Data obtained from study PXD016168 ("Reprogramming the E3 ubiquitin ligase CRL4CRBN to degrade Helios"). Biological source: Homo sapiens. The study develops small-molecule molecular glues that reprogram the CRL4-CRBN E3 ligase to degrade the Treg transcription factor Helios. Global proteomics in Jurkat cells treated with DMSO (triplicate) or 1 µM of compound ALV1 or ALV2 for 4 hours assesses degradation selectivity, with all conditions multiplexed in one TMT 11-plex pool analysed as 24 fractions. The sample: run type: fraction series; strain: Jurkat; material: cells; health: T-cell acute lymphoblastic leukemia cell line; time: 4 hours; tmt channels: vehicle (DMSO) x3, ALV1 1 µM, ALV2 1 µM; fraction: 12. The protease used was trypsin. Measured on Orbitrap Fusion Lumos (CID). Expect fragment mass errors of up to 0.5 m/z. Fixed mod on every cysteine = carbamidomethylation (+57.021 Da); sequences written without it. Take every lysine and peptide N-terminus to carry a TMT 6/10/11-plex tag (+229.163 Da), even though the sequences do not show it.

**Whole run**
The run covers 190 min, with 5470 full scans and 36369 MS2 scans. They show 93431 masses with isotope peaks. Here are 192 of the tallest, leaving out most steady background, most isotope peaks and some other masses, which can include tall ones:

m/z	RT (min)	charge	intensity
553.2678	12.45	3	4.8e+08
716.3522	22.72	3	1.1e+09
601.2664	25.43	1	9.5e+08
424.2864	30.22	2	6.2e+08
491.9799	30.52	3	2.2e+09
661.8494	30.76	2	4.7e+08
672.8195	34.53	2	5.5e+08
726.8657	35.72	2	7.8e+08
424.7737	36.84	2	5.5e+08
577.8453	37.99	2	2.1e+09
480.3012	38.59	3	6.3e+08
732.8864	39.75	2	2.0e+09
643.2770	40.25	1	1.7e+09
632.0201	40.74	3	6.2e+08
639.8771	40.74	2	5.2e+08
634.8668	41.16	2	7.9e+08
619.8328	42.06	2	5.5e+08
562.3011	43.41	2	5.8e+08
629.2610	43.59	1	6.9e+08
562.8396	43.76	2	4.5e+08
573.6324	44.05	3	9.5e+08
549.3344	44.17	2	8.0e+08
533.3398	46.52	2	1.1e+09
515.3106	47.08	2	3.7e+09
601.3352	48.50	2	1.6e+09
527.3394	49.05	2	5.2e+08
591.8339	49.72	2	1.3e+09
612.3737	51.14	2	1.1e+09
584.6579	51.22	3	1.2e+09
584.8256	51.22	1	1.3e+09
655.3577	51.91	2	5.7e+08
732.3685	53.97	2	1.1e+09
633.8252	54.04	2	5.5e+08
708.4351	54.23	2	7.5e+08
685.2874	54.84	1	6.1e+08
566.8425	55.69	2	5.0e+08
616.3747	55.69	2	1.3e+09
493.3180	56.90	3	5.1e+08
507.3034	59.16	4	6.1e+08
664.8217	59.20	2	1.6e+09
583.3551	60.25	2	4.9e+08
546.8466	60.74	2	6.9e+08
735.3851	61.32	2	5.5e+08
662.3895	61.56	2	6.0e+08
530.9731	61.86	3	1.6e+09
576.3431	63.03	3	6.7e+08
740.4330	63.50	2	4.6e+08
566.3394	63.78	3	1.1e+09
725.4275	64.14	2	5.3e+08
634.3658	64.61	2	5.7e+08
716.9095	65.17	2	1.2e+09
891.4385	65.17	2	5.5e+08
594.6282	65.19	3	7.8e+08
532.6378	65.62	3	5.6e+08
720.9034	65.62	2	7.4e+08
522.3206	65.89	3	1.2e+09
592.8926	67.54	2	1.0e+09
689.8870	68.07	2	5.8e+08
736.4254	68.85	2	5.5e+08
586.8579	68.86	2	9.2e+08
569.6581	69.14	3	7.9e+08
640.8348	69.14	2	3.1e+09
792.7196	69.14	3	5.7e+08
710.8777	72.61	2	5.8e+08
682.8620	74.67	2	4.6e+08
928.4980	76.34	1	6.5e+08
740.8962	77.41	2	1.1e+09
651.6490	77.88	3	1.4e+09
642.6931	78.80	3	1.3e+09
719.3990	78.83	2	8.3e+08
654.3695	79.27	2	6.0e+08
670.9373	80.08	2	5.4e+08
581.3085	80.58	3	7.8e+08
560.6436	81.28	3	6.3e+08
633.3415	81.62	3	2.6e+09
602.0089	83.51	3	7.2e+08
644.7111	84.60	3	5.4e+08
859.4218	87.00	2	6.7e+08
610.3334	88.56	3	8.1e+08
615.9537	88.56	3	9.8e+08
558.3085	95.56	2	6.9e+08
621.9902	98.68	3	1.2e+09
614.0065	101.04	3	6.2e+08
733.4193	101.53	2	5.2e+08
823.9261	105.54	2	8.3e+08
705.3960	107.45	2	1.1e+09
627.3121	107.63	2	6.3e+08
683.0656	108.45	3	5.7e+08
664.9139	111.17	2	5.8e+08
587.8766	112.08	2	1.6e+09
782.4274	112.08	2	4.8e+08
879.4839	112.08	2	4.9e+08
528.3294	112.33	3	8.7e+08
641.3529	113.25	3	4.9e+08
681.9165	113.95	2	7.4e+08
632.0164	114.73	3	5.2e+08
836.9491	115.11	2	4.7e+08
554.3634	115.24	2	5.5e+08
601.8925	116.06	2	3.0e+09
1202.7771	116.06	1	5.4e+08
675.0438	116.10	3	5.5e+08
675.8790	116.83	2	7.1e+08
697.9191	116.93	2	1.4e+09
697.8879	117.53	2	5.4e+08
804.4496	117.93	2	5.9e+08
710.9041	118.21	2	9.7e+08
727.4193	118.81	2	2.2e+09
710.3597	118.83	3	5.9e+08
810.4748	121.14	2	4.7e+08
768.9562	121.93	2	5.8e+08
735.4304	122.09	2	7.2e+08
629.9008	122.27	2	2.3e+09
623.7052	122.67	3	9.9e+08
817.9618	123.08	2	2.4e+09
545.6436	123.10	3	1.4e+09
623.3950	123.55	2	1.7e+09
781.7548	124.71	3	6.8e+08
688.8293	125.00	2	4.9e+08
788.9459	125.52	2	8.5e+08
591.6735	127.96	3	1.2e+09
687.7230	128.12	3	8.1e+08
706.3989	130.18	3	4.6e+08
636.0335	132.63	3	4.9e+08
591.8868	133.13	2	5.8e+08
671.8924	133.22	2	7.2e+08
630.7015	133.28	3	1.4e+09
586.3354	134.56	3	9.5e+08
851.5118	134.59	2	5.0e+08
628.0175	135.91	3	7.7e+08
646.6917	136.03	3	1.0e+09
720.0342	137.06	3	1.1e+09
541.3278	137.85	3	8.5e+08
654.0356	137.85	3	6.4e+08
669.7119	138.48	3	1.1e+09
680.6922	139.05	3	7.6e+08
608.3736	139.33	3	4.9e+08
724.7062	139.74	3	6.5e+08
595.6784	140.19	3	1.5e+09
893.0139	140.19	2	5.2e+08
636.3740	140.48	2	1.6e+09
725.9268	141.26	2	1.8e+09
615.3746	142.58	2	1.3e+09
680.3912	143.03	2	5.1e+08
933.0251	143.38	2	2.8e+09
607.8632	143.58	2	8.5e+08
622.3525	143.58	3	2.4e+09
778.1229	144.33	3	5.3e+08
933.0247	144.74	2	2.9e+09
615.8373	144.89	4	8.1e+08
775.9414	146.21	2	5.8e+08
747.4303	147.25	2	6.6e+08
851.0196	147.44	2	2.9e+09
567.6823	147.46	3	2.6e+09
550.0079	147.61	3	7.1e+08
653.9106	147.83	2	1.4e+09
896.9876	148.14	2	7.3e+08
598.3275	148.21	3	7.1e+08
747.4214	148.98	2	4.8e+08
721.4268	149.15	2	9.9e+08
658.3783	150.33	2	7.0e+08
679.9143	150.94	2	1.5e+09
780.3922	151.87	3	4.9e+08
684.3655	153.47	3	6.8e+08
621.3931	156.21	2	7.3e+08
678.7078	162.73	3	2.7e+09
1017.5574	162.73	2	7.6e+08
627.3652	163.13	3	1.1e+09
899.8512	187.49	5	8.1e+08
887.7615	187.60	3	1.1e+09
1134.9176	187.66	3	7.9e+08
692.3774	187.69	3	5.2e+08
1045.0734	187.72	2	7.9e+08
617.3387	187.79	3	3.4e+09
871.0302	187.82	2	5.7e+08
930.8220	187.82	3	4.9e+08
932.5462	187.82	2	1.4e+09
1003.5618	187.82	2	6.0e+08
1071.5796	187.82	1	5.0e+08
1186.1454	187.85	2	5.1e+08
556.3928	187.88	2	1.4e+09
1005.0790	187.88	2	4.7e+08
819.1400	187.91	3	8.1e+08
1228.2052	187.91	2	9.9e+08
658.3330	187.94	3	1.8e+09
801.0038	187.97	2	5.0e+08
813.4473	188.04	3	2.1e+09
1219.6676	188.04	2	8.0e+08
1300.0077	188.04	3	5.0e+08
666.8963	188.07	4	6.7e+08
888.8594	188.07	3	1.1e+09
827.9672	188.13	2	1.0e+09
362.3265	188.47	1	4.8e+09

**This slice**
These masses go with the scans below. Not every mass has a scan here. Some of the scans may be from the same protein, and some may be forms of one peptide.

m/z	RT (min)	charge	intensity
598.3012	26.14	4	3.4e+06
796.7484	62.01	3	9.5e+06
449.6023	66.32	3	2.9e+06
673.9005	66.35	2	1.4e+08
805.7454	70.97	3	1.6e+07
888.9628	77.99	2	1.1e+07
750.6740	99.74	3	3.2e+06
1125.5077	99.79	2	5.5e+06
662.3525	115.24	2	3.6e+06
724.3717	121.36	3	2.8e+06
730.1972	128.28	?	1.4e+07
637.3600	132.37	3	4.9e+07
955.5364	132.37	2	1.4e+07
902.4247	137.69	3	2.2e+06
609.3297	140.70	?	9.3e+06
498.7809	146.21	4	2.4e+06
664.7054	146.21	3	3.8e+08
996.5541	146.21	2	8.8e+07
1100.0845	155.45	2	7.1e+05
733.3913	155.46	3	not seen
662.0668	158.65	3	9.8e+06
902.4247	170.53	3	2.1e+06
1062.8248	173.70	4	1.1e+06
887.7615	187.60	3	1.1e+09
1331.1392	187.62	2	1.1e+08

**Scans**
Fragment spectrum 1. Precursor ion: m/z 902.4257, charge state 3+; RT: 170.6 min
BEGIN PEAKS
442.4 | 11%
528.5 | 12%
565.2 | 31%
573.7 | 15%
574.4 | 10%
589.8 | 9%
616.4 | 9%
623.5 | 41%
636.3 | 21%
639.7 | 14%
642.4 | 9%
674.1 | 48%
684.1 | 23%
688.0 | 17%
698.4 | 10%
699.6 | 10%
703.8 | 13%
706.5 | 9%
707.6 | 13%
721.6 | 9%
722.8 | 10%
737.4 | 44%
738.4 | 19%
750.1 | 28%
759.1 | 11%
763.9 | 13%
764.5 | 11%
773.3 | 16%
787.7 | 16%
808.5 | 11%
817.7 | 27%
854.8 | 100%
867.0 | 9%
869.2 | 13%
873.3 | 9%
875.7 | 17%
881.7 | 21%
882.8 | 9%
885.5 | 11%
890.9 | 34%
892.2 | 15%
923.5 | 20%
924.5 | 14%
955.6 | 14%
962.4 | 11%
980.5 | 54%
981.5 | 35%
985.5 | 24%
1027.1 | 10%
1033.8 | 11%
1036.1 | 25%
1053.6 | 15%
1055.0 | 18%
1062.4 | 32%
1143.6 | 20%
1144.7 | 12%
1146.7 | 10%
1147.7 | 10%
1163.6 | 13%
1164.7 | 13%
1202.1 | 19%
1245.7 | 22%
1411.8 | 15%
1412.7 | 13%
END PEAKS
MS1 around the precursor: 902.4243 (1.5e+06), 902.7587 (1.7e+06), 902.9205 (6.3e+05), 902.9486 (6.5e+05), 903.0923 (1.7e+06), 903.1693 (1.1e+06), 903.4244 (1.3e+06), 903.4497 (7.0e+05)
Peak annotations: y4 565.2, y5 636.3, y6 737.4, y7 923.5, y8 980.5, y9 1143.6, b2 442.4, b4 616.4, b8 1146.7, b9 1245.7, b10++ 674.1, b14++ 892.2, b13-H2O++ 854.8, b17-H2O++ 1062.4, y6 iso1 738.4, y7 iso1 924.5, y8 iso1 981.5, y9 iso1 1144.7
Possible peptides:
1. LVSSPCCIVTS(+27.99)TYGWTANM(+15.99)ER	35%
2. LVSSPCCIVTST(+27.99)YGWTANM(+15.99)ER	30%
3. LVSSPCCIVT(+27.99)STYGWTANM(+15.99)ER	25%
From: Heat shock protein HSP 90-beta (HSP90AB1, P08238)

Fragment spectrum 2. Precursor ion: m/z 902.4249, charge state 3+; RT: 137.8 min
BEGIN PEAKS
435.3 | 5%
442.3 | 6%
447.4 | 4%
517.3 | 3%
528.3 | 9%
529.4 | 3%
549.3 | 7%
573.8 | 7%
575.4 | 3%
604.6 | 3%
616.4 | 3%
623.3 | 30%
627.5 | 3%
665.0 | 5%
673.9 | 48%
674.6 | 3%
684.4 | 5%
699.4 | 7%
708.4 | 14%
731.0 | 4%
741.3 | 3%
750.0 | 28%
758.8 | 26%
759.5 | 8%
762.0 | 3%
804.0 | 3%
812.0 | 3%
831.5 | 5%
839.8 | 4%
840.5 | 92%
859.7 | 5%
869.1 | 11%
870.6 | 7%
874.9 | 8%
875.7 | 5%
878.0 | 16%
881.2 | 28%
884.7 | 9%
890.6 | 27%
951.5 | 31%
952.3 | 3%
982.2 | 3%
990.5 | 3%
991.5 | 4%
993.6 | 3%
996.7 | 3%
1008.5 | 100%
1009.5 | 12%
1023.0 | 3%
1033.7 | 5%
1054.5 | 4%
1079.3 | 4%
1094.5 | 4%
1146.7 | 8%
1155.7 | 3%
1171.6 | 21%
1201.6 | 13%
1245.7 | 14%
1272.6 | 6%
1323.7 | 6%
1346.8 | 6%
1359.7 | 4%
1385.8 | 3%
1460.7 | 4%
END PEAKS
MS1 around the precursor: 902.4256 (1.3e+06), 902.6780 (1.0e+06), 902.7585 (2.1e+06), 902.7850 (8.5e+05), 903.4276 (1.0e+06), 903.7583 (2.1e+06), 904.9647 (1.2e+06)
Peak annotations: y7 951.5, y8 1008.5, y9 1171.6, y10 1272.6, y11 1359.7, y12 1460.7, y12++ 731.0, b2 442.3, b4 616.4, b7 1033.7, b8 1146.7, b9 1245.7, b9++ 623.3, b10 1346.8, b10++ 673.9, b14++ 878.0, b19++ 1201.6, y8-H2O 990.5, y8-NH3 991.5, b11-H2O++ 708.4, b12-H2O++ 758.8, b13-H2O++ 840.5, b14-H2O++ 869.1, y7 iso1 952.3, y8 iso1 1009.5
Possible peptides:
1. LVSSPCCIVTSTYGWT(+27.99)ANM(+15.99)ER	45%
2. LVSSPCCIVTSTYGW(+15.99)T(+27.99)ANMER	40%
3. other	15%
From: Heat shock protein HSP 90-beta (HSP90AB1, P08238)

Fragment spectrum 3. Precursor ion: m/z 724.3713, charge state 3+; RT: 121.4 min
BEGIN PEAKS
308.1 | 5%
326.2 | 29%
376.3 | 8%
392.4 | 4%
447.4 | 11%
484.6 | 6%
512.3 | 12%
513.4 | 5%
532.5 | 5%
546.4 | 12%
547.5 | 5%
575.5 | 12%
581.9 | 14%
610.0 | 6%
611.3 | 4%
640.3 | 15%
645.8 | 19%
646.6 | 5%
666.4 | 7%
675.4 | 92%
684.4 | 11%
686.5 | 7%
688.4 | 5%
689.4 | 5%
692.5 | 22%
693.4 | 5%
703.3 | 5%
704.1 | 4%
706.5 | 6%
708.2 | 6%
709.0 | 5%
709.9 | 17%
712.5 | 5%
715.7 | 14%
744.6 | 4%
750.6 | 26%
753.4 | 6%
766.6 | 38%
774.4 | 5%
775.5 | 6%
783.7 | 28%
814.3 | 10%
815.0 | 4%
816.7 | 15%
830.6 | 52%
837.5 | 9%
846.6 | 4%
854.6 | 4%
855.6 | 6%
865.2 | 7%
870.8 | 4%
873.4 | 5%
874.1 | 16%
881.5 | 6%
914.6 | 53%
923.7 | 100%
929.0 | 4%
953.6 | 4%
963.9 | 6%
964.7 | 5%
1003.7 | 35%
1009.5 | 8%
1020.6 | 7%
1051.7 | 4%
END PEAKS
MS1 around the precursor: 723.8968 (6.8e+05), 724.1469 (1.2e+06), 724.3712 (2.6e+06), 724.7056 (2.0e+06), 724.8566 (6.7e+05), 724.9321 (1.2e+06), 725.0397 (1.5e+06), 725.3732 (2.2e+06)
Peak annotations: y2 326.2, y4 512.3, y5 640.3, y6 753.4, y7 881.5, y8 1009.5, b8++ 532.5, b9++ 581.9, b10++ 645.8, b11++ 709.9, b12++ 766.6, b13++ 830.6, b14++ 874.1, b15++ 923.7, b16++ 1003.7, y2-H2O 308.1, a5 750.6, y4 iso1 513.4
Possible peptides:
1. IHQIGPGMVQQIQSVCM(+15.99)	99%
From: DnaJ homolog subfamily A member 1 (DNAJA1, P31689)

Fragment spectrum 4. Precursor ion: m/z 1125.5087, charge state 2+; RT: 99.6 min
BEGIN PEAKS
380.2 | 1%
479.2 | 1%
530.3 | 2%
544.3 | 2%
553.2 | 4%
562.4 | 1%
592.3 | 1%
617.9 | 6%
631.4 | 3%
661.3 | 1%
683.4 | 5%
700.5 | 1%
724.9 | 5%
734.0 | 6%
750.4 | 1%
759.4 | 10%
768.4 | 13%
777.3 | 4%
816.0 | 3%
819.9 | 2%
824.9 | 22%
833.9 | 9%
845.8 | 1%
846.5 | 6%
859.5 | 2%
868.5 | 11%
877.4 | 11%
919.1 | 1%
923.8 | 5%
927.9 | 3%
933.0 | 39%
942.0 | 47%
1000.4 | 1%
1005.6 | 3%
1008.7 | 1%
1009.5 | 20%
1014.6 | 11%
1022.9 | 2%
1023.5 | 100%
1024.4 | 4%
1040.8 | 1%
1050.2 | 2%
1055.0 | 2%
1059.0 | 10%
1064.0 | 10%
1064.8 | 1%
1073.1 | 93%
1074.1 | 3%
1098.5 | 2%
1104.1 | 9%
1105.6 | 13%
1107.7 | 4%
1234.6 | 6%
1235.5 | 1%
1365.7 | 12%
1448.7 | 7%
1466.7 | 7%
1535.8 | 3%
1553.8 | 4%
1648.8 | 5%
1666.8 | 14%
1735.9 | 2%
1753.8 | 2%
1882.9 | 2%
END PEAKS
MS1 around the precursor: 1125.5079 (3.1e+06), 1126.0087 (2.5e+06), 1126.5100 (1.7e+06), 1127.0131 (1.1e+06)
Peak annotations: b2 530.3, b3 631.4, b5 846.5, b8 1105.6, b9 1234.6, b9++ 617.9, b10 1365.7, b10++ 683.4, b11 1466.7, b11++ 734.0, b12 1553.8, b12++ 777.3, b13 1666.8, b13++ 833.9, b14 1753.8, b14++ 877.4, b15 1882.9, b15++ 942.0, b16++ 1023.5, b17++ 1073.1, b11-H2O 1448.7, b12-H2O 1535.8, b12-H2O++ 768.4, b13-H2O 1648.8, b13-H2O++ 824.9, b15-H2O++ 933.0, b16-H2O++ 1014.6, b17-H2O++ 1064.0, y8-NH3 or b14-H2O++ 868.5, b9 iso1 1235.5
Possible peptides:
1. YHTSQSGDEMTSLSEYVS	99%
From: Heat shock protein HSP 90-beta (HSP90AB1, P08238)

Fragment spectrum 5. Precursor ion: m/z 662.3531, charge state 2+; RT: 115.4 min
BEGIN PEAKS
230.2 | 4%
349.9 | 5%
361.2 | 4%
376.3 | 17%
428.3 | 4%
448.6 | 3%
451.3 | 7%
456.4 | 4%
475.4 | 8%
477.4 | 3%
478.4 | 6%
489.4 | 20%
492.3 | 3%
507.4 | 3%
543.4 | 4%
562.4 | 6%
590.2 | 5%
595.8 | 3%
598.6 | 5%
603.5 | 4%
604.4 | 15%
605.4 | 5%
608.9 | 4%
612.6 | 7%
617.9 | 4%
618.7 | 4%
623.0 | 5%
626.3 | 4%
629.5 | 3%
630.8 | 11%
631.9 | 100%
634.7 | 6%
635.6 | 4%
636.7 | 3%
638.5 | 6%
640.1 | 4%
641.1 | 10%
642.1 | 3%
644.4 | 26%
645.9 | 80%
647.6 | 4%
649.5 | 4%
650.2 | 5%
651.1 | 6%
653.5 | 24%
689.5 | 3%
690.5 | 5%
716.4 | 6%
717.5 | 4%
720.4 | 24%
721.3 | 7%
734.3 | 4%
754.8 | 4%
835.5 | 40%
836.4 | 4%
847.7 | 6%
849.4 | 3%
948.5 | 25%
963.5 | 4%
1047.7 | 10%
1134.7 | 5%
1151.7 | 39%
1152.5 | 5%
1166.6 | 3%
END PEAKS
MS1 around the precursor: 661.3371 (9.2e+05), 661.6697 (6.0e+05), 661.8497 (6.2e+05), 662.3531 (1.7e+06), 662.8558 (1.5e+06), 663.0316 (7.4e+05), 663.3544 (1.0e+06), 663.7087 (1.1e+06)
Peak annotations: none
Possible peptides: no reliable match

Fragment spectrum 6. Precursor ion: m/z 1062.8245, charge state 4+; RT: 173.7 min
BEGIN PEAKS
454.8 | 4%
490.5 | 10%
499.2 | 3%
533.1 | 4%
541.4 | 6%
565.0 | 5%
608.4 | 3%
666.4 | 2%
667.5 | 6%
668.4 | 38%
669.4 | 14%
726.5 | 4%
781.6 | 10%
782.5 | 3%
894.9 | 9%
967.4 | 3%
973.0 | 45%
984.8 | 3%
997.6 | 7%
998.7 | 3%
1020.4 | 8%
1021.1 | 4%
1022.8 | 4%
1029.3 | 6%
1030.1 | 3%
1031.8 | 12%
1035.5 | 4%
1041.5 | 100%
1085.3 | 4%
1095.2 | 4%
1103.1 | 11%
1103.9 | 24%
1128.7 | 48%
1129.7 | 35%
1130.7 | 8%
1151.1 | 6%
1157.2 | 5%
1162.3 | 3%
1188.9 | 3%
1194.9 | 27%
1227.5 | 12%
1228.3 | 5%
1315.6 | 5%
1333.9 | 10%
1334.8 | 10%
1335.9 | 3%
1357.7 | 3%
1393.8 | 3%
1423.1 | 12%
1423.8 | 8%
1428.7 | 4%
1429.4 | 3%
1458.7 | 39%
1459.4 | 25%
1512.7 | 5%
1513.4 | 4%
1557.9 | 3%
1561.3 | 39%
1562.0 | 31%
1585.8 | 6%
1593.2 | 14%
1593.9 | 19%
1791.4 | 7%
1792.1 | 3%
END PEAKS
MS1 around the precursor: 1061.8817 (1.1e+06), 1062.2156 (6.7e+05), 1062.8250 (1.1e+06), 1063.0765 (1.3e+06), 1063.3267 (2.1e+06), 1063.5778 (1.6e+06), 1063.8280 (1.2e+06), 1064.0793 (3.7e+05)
Peak annotations: y6 668.4, y7 781.6, y13 1333.9, y13++ 667.5, y20++ 1022.8, y25++ 1428.7, y27++ 1512.7, y28++ 1561.3, b5 726.5, b8 997.6, b9 1128.7, b12 1393.8, b17++ 1103.1, b23++ 1423.1, b24++ 1458.7, b27++ 1593.2, y6 iso1 669.4, y7 iso1 782.5, b8 iso1 998.7, b9 iso1 1129.7, y13 iso1 1334.8
Possible peptides:
1. GQPVDLSAMPPAPEDLKPQQASQAPTAPSVIPPAVER	90%
From: Coiled-coil and C2 domain-containing protein 1B (CC2D1B, Q5T0F9)

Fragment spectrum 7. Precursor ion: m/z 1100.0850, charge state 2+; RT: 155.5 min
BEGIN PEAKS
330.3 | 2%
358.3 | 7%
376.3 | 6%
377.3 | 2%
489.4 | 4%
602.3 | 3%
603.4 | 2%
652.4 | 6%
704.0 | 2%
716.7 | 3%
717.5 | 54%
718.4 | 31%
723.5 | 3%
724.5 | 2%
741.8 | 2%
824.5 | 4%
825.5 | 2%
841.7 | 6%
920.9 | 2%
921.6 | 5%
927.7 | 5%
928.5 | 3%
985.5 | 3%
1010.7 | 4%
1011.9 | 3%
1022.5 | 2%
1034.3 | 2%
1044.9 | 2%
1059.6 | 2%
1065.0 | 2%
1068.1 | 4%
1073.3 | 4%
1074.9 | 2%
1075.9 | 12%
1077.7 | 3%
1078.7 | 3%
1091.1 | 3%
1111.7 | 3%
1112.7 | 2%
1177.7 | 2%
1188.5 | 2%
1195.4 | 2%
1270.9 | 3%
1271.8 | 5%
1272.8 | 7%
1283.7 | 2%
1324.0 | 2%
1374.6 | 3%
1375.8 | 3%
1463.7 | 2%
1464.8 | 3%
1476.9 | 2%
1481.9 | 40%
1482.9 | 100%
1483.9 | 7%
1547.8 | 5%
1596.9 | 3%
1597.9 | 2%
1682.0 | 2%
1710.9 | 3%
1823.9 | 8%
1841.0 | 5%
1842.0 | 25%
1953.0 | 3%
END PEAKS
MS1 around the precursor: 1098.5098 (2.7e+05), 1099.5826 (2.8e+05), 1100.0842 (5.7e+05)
Peak annotations: y1 376.3, y2 489.4, y3 652.4, y4 723.5, y5 824.5, y7 1010.7, y8 1111.7, y9 1271.8, y11 1481.9, y12 1596.9, y14 1841.0, b1 358.3, b3 602.3, b4 717.5, b6 927.7, b8 1188.5, b10 1374.6, y11-NH3 1464.8, y14-NH3 1823.9, a1 330.3, a13 1682.0, b4 iso1 718.4, y5 iso1 825.5, b6 iso1 928.5, y8 iso1 1112.7, y12 iso1 1597.9
Possible peptides:
1. QPFDPICTGETAYLK as its M+1 isotope	99%
From: AP-5 complex subunit mu-1 (AP5M1, Q9H0R1)

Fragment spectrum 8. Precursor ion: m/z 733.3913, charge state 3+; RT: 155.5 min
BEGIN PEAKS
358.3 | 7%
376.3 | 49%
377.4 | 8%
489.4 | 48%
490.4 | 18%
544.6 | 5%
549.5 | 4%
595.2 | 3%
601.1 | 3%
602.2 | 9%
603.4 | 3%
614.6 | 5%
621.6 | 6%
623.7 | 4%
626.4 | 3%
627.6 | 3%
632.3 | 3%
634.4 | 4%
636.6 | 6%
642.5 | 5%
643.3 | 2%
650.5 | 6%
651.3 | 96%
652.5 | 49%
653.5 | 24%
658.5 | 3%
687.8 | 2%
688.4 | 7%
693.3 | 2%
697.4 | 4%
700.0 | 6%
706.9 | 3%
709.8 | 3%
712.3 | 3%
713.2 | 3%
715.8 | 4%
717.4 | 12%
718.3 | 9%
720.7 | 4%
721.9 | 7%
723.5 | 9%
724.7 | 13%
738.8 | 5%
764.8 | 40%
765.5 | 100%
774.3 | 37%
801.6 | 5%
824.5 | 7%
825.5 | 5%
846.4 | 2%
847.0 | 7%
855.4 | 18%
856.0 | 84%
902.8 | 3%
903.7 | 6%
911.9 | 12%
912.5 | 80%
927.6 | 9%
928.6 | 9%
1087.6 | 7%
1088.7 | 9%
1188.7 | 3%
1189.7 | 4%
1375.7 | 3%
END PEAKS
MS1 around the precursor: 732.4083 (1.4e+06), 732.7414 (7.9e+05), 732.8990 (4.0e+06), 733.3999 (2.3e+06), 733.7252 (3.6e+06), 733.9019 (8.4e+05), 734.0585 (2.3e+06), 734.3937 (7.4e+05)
Peak annotations: y1 376.3, y2 489.4, y3 652.5, y4 723.5, y5 824.5, b1 358.3, b4 717.4, b6 927.6, b7 1087.6, b8 1188.7, b12++ 774.3, b13++ 855.4, b14++ 911.9, b12-H2O++ 764.8, y1 iso1 377.4, y2 iso1 490.4, y3 iso1 653.5, y5 iso1 825.5
Possible peptides:
1. QPFDPICTGETAYLK	99%
From: AP-5 complex subunit mu-1 (AP5M1, Q9H0R1)

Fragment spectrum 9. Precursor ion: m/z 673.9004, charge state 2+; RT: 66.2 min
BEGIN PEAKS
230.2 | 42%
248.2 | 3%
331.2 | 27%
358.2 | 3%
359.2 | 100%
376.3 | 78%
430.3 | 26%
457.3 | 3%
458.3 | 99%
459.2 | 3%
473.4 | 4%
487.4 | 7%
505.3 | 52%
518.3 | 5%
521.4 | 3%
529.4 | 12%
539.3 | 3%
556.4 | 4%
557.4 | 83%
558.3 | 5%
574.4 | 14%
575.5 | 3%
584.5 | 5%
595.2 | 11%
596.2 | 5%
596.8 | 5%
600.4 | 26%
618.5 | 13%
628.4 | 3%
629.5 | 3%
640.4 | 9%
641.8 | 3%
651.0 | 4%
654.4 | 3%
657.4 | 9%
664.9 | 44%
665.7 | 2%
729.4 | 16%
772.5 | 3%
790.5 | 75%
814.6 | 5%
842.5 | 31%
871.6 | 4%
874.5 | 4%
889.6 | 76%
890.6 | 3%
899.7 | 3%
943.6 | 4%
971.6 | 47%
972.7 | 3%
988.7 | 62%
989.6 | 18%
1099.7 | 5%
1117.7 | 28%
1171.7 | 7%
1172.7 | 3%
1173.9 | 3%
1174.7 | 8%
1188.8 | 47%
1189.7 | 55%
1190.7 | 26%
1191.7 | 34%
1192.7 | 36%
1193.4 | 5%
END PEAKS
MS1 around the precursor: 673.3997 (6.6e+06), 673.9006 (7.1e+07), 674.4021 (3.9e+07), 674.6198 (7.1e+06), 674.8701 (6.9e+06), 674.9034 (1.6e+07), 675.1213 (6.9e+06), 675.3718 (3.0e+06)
Peak annotations: y1 376.3, y2 505.3, y3 618.5, y5 790.5, y6 889.6, y7 988.7, b1 359.2, b2 458.3, b3 557.4, b5 729.4, b6 842.5, b7 971.6, y2-H2O 487.4, y3-H2O 600.4, y4-H2O 657.4, y5-H2O 772.5, y6-H2O 871.6, b4-H2O 654.4, a1 331.2, a2 430.3, a3 529.4, a6 814.6, a7 943.6, prec-H2O++ 664.9, b2 iso1 459.2, b3 iso1 558.3, y6 iso1 890.6, b7 iso1 972.7, y7 iso1 989.6
Possible peptides:
1. EVVDGLEK	85%
2. other	15%

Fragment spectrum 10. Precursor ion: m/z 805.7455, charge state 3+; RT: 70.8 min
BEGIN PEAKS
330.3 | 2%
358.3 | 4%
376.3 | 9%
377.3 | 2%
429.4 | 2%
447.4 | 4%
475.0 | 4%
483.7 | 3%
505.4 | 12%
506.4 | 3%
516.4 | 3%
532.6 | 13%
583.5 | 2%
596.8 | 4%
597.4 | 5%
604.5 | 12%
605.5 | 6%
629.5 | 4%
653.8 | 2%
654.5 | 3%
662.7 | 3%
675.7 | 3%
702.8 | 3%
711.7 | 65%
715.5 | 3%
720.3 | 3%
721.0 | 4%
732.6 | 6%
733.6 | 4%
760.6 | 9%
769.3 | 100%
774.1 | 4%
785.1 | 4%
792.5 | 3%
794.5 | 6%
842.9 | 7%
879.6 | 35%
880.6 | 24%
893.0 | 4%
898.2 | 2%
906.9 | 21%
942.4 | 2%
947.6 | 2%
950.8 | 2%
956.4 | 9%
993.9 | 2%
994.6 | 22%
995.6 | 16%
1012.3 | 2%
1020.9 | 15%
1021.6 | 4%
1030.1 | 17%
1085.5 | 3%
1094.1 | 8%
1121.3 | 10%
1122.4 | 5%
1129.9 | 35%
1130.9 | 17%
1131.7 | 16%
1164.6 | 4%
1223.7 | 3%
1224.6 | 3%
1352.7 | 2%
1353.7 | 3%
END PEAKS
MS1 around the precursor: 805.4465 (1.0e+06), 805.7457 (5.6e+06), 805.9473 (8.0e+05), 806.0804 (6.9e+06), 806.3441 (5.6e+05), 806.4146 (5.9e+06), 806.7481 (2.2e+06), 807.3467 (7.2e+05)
Peak annotations: y1 376.3, y2 505.4, y3 604.5, y4 732.6, y5 879.6, y6 994.6, y8 1223.7, y9 1352.7, b1 358.3, b2 429.4, b3 516.4, b4 629.5, b5 792.5, b7++ 532.6, b8++ 596.8, b9++ 653.8, b10++ 711.7, b11++ 769.3, b14++ 956.4, y4-NH3 715.5, a1 330.3, y1 iso1 377.3, y2 iso1 506.4, y3 iso1 605.5, y5 iso1 880.6, y6 iso1 995.6
Possible peptides:
1. QASIYRDENDDFQVEK	99%
From: Fanconi anemia group J protein (BRIP1, Q9BX63)

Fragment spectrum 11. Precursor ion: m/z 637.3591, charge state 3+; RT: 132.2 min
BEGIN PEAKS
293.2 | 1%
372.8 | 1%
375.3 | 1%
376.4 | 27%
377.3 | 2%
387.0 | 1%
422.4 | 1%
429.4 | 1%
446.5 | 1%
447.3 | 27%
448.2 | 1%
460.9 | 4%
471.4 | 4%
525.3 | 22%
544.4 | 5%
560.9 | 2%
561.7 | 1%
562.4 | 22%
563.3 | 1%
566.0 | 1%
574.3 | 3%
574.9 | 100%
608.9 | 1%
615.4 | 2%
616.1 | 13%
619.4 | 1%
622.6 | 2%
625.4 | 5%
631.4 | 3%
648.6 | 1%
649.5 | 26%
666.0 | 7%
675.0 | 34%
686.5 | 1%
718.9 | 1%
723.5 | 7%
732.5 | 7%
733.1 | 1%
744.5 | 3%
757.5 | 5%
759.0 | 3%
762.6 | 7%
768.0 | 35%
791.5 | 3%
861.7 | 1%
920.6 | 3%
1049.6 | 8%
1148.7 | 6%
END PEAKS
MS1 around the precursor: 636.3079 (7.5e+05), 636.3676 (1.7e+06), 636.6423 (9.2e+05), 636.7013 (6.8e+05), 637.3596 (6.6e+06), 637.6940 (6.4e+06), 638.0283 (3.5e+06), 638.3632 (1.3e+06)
Peak annotations: y1 376.4, y2 447.3, y3 562.4, y4 649.5, y5 762.6, b2 471.4, b5 757.5, b6 920.6, b6++ 460.9, b7 1049.6, b7++ 525.3, b8 1148.7, b8++ 574.9, b10++ 675.0, b11++ 732.5, b12++ 768.0, y3-H2O 544.4, y5-H2O 744.5, b10-H2O++ 666.0, b11-H2O++ 723.5, b12-H2O++ 759.0, y1 iso1 377.3, y2 iso1 448.2, y3 iso1 563.3
Possible peptides:
1. QISQAYEVLSDAK	99%
From: DnaJ homolog subfamily A member 1 (DNAJA1, P31689)

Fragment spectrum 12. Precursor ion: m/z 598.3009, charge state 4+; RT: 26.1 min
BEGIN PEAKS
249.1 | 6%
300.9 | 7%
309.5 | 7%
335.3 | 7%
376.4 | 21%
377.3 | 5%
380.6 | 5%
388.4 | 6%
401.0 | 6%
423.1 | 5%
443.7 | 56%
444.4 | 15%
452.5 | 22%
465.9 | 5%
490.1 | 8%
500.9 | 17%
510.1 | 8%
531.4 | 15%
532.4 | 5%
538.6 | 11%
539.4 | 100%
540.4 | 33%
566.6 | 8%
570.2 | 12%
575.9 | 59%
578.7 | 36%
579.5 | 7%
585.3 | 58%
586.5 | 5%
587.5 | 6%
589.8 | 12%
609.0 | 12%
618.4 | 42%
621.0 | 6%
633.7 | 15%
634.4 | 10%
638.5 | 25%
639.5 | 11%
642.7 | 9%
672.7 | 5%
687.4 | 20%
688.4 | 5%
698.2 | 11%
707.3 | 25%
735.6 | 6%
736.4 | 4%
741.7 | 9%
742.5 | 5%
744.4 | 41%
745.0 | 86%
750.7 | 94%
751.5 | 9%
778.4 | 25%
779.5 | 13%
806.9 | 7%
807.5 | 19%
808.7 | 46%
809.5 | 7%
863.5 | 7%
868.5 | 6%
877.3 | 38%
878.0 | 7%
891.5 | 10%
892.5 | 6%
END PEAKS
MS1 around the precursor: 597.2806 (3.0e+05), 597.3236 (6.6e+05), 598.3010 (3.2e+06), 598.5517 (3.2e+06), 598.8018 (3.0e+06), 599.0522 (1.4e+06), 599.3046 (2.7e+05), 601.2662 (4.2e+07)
Peak annotations: y1 376.4, y2 539.4, y3 638.5, y4++ 388.4, y5++ 452.5, y6++ 510.1, y7++ 578.7, y8++ 642.7, y9++ 707.3, y10++ 750.7, y11++ 806.9, y11+++ 538.6, b3 531.4, b5 778.4, b6 891.5, b11++ 744.4, b12++ 808.7, b13++ 877.3, b13+++ 585.3, a6 863.5, b4 or b9++ 618.4, y1 iso1 377.3, b3 iso1 532.4, y2 iso1 540.4, y3 iso1 639.5, b5 iso1 779.5, b6 iso1 892.5
Possible peptides:
1. ATESCLSEQHDQHVYK	99%
From: Small RNA 2'-O-methyltransferase (HENMT1, Q5T8I9)

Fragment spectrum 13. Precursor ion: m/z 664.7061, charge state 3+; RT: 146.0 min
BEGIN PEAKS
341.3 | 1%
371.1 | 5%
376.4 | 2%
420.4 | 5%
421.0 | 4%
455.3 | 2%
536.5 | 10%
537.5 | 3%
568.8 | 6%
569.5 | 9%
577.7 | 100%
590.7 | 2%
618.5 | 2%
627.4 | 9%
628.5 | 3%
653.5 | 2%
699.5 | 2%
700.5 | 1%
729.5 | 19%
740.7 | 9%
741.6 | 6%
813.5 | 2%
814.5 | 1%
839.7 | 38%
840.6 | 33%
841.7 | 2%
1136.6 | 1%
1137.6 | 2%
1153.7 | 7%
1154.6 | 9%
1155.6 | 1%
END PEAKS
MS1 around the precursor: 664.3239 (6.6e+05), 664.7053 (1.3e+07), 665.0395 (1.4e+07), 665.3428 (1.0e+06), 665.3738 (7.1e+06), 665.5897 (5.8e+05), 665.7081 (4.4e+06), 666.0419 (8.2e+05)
Peak annotations: y1 376.4, y2 536.5, y3 699.5, y4 813.5, y7 1153.7, y7++ 577.7, b5 740.7, b6 839.7, b6++ 420.4, b9++ 590.7, y2 iso1 537.5, y3 iso1 700.5
Possible peptides:
1. IGNLLVPNENYCK	99%
From: Deoxyhypusine synthase (DHPS, P49366)

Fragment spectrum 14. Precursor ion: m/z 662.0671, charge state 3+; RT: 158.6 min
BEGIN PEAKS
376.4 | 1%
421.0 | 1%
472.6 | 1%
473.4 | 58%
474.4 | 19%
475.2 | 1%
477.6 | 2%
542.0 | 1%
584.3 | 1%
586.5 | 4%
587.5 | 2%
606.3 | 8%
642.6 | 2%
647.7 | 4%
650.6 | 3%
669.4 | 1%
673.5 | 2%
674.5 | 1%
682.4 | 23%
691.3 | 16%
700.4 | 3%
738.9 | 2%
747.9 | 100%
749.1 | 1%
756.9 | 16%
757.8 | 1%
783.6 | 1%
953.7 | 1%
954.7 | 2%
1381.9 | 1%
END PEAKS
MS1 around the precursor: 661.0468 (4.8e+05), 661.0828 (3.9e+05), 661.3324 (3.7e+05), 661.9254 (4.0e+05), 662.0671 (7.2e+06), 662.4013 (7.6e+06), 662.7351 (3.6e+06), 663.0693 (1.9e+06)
Peak annotations: y1 376.4, y2 473.4, y3 586.5, y4 673.5, b6 783.6, b8 953.7, b8++ 477.6, b10++ 606.3, b13++ 756.9, b11-H2O++ 647.7, b13-H2O++ 747.9, b12-H2O++ or b12-NH3++ 691.3, y2 iso1 474.4, y3 iso1 587.5
Possible peptides:
1. LAAVAQGLQETSIPK	99%
From: RANBP2-like and GRIP domain-containing protein 1 (RGPD1, P0DJD0) (or a close relative)

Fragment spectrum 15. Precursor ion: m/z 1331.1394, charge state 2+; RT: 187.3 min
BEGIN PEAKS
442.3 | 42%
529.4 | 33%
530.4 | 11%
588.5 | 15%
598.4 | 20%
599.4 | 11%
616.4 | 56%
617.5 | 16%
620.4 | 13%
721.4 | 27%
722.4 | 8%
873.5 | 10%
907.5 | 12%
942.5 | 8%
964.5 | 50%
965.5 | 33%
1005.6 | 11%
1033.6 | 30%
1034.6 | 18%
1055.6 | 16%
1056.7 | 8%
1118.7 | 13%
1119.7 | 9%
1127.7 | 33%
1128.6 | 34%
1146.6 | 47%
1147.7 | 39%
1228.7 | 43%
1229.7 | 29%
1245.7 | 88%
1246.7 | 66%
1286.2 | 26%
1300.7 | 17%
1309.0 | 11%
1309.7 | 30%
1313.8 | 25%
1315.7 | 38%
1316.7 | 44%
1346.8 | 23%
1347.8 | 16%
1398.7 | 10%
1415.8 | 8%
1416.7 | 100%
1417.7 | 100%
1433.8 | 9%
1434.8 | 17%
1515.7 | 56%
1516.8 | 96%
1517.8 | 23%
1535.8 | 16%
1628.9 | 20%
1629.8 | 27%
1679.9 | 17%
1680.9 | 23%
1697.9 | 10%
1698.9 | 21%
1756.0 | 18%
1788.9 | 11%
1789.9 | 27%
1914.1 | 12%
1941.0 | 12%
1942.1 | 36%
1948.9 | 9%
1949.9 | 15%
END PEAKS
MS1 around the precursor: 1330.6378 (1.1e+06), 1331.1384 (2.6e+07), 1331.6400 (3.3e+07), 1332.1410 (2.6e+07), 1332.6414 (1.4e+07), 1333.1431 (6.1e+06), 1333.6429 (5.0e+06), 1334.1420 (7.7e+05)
Peak annotations: y5 620.4, y6 721.4, y7 907.5, y8 964.5, y9 1127.7, y10 1228.7, y11 1315.7, y12 1416.7, y13 1515.7, y14 1628.9, y15 1788.9, y16 1948.9, b2 442.3, b3 529.4, b4 616.4, b6 873.5, b7 1033.6, b8 1146.6, b9 1245.7, b10 1346.8, b11 1433.8, b13 1697.9, b15 1941.0, y12-H2O 1398.7, b4-H2O 598.4, b8-H2O 1128.6, b11-H2O 1415.8, b12-H2O 1516.8, b13-H2O 1679.9, a4 588.5, a7 1005.6, a8 1118.7, b3 iso1 530.4, b4-H2O iso1 599.4, b4 iso1 617.5, y6 iso1 722.4, y8 iso1 965.5, b7 iso1 1034.6, b8 iso1 1147.7, y10 iso1 1229.7, b9 iso1 1246.7, b10 iso1 1347.8, y12 iso1 1417.7, b12-H2O iso1 1517.8
Possible peptides:
1. LVSSPCCIVTSTYGWTANMER	99%
From: Heat shock protein HSP 90-beta (HSP90AB1, P08238)

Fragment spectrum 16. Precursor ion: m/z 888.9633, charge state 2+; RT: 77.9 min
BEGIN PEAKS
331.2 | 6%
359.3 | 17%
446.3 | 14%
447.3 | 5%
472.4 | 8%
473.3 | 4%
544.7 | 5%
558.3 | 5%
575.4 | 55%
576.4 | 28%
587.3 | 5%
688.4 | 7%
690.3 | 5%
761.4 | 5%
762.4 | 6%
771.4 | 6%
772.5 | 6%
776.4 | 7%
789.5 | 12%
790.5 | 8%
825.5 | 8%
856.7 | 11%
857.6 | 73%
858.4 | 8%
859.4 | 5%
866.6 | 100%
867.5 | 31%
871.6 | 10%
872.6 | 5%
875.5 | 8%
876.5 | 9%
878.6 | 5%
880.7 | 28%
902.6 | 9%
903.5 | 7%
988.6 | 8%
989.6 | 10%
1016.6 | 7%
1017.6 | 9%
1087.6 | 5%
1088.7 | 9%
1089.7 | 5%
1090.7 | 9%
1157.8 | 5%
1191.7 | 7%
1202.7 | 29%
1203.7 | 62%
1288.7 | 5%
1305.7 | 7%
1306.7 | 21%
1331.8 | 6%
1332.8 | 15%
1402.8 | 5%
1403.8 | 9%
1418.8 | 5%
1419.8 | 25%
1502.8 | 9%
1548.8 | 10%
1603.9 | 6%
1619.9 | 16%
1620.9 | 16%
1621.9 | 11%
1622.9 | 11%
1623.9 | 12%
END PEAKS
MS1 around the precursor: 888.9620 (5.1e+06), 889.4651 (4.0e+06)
Peak annotations: none
Possible peptides: unassigned

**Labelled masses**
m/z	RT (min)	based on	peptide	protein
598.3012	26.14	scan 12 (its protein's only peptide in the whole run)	ATESCLSEQHDQHVYK	HENMT1 (rests on one peptide)
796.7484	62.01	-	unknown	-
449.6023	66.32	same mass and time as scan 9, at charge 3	EVVDGLEK	-
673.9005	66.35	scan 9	EVVDGLEK	-
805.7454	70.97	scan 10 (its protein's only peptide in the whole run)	QASIYRDENDDFQVEK	BRIP1 (rests on one peptide)
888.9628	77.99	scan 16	unknown	-
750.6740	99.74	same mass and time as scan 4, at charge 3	YHTSQSGDEMTSLSEYVS	HSP90AB1
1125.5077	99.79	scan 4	YHTSQSGDEMTSLSEYVS	HSP90AB1
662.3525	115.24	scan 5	unknown	-
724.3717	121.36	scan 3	IHQIGPGMVQQIQSVCM(+15.99)	DNAJA1
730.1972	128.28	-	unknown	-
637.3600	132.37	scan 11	QISQAYEVLSDAK	DNAJA1
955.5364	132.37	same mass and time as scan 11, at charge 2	QISQAYEVLSDAK	DNAJA1
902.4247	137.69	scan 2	LVSSPCCIVTSTYGWT(+27.99)ANM(+15.99)ER (site uncertain)	HSP90AB1
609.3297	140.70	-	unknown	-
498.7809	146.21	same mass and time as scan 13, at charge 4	IGNLLVPNENYCK	DHPS
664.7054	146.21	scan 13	IGNLLVPNENYCK	DHPS
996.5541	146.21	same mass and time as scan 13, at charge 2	IGNLLVPNENYCK	DHPS
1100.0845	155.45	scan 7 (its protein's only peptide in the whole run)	QPFDPICTGETAYLK as its M+1 isotope	AP5M1 (rests on one peptide)
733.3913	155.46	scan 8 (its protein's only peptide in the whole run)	QPFDPICTGETAYLK	AP5M1 (rests on one peptide)
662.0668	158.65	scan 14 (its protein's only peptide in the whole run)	LAAVAQGLQETSIPK	RGPD1 (or a close relative) (rests on one peptide)
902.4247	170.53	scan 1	LVSSPCCIVTS(+27.99)TYGWTANM(+15.99)ER (site uncertain)	HSP90AB1
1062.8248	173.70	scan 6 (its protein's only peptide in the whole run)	GQPVDLSAMPPAPEDLKPQQASQAPTAPSVIPPAVER	CC2D1B (rests on one peptide)
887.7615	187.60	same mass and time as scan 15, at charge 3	LVSSPCCIVTSTYGWTANMER	HSP90AB1
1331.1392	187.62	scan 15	LVSSPCCIVTSTYGWTANMER	HSP90AB1

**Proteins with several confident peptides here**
- Scans 1, 2, 4 and 15: 2 peptides of Heat shock protein HSP 90-beta (HSP90AB1, P08238). These scans cover residues 457-474 and 584-604 of its 724 residues.
- Scans 3 and 11: 2 peptides of DnaJ homolog subfamily A member 1 (DNAJA1, P31689). These scans cover residues 47-59 and 162-178 of its 397 residues.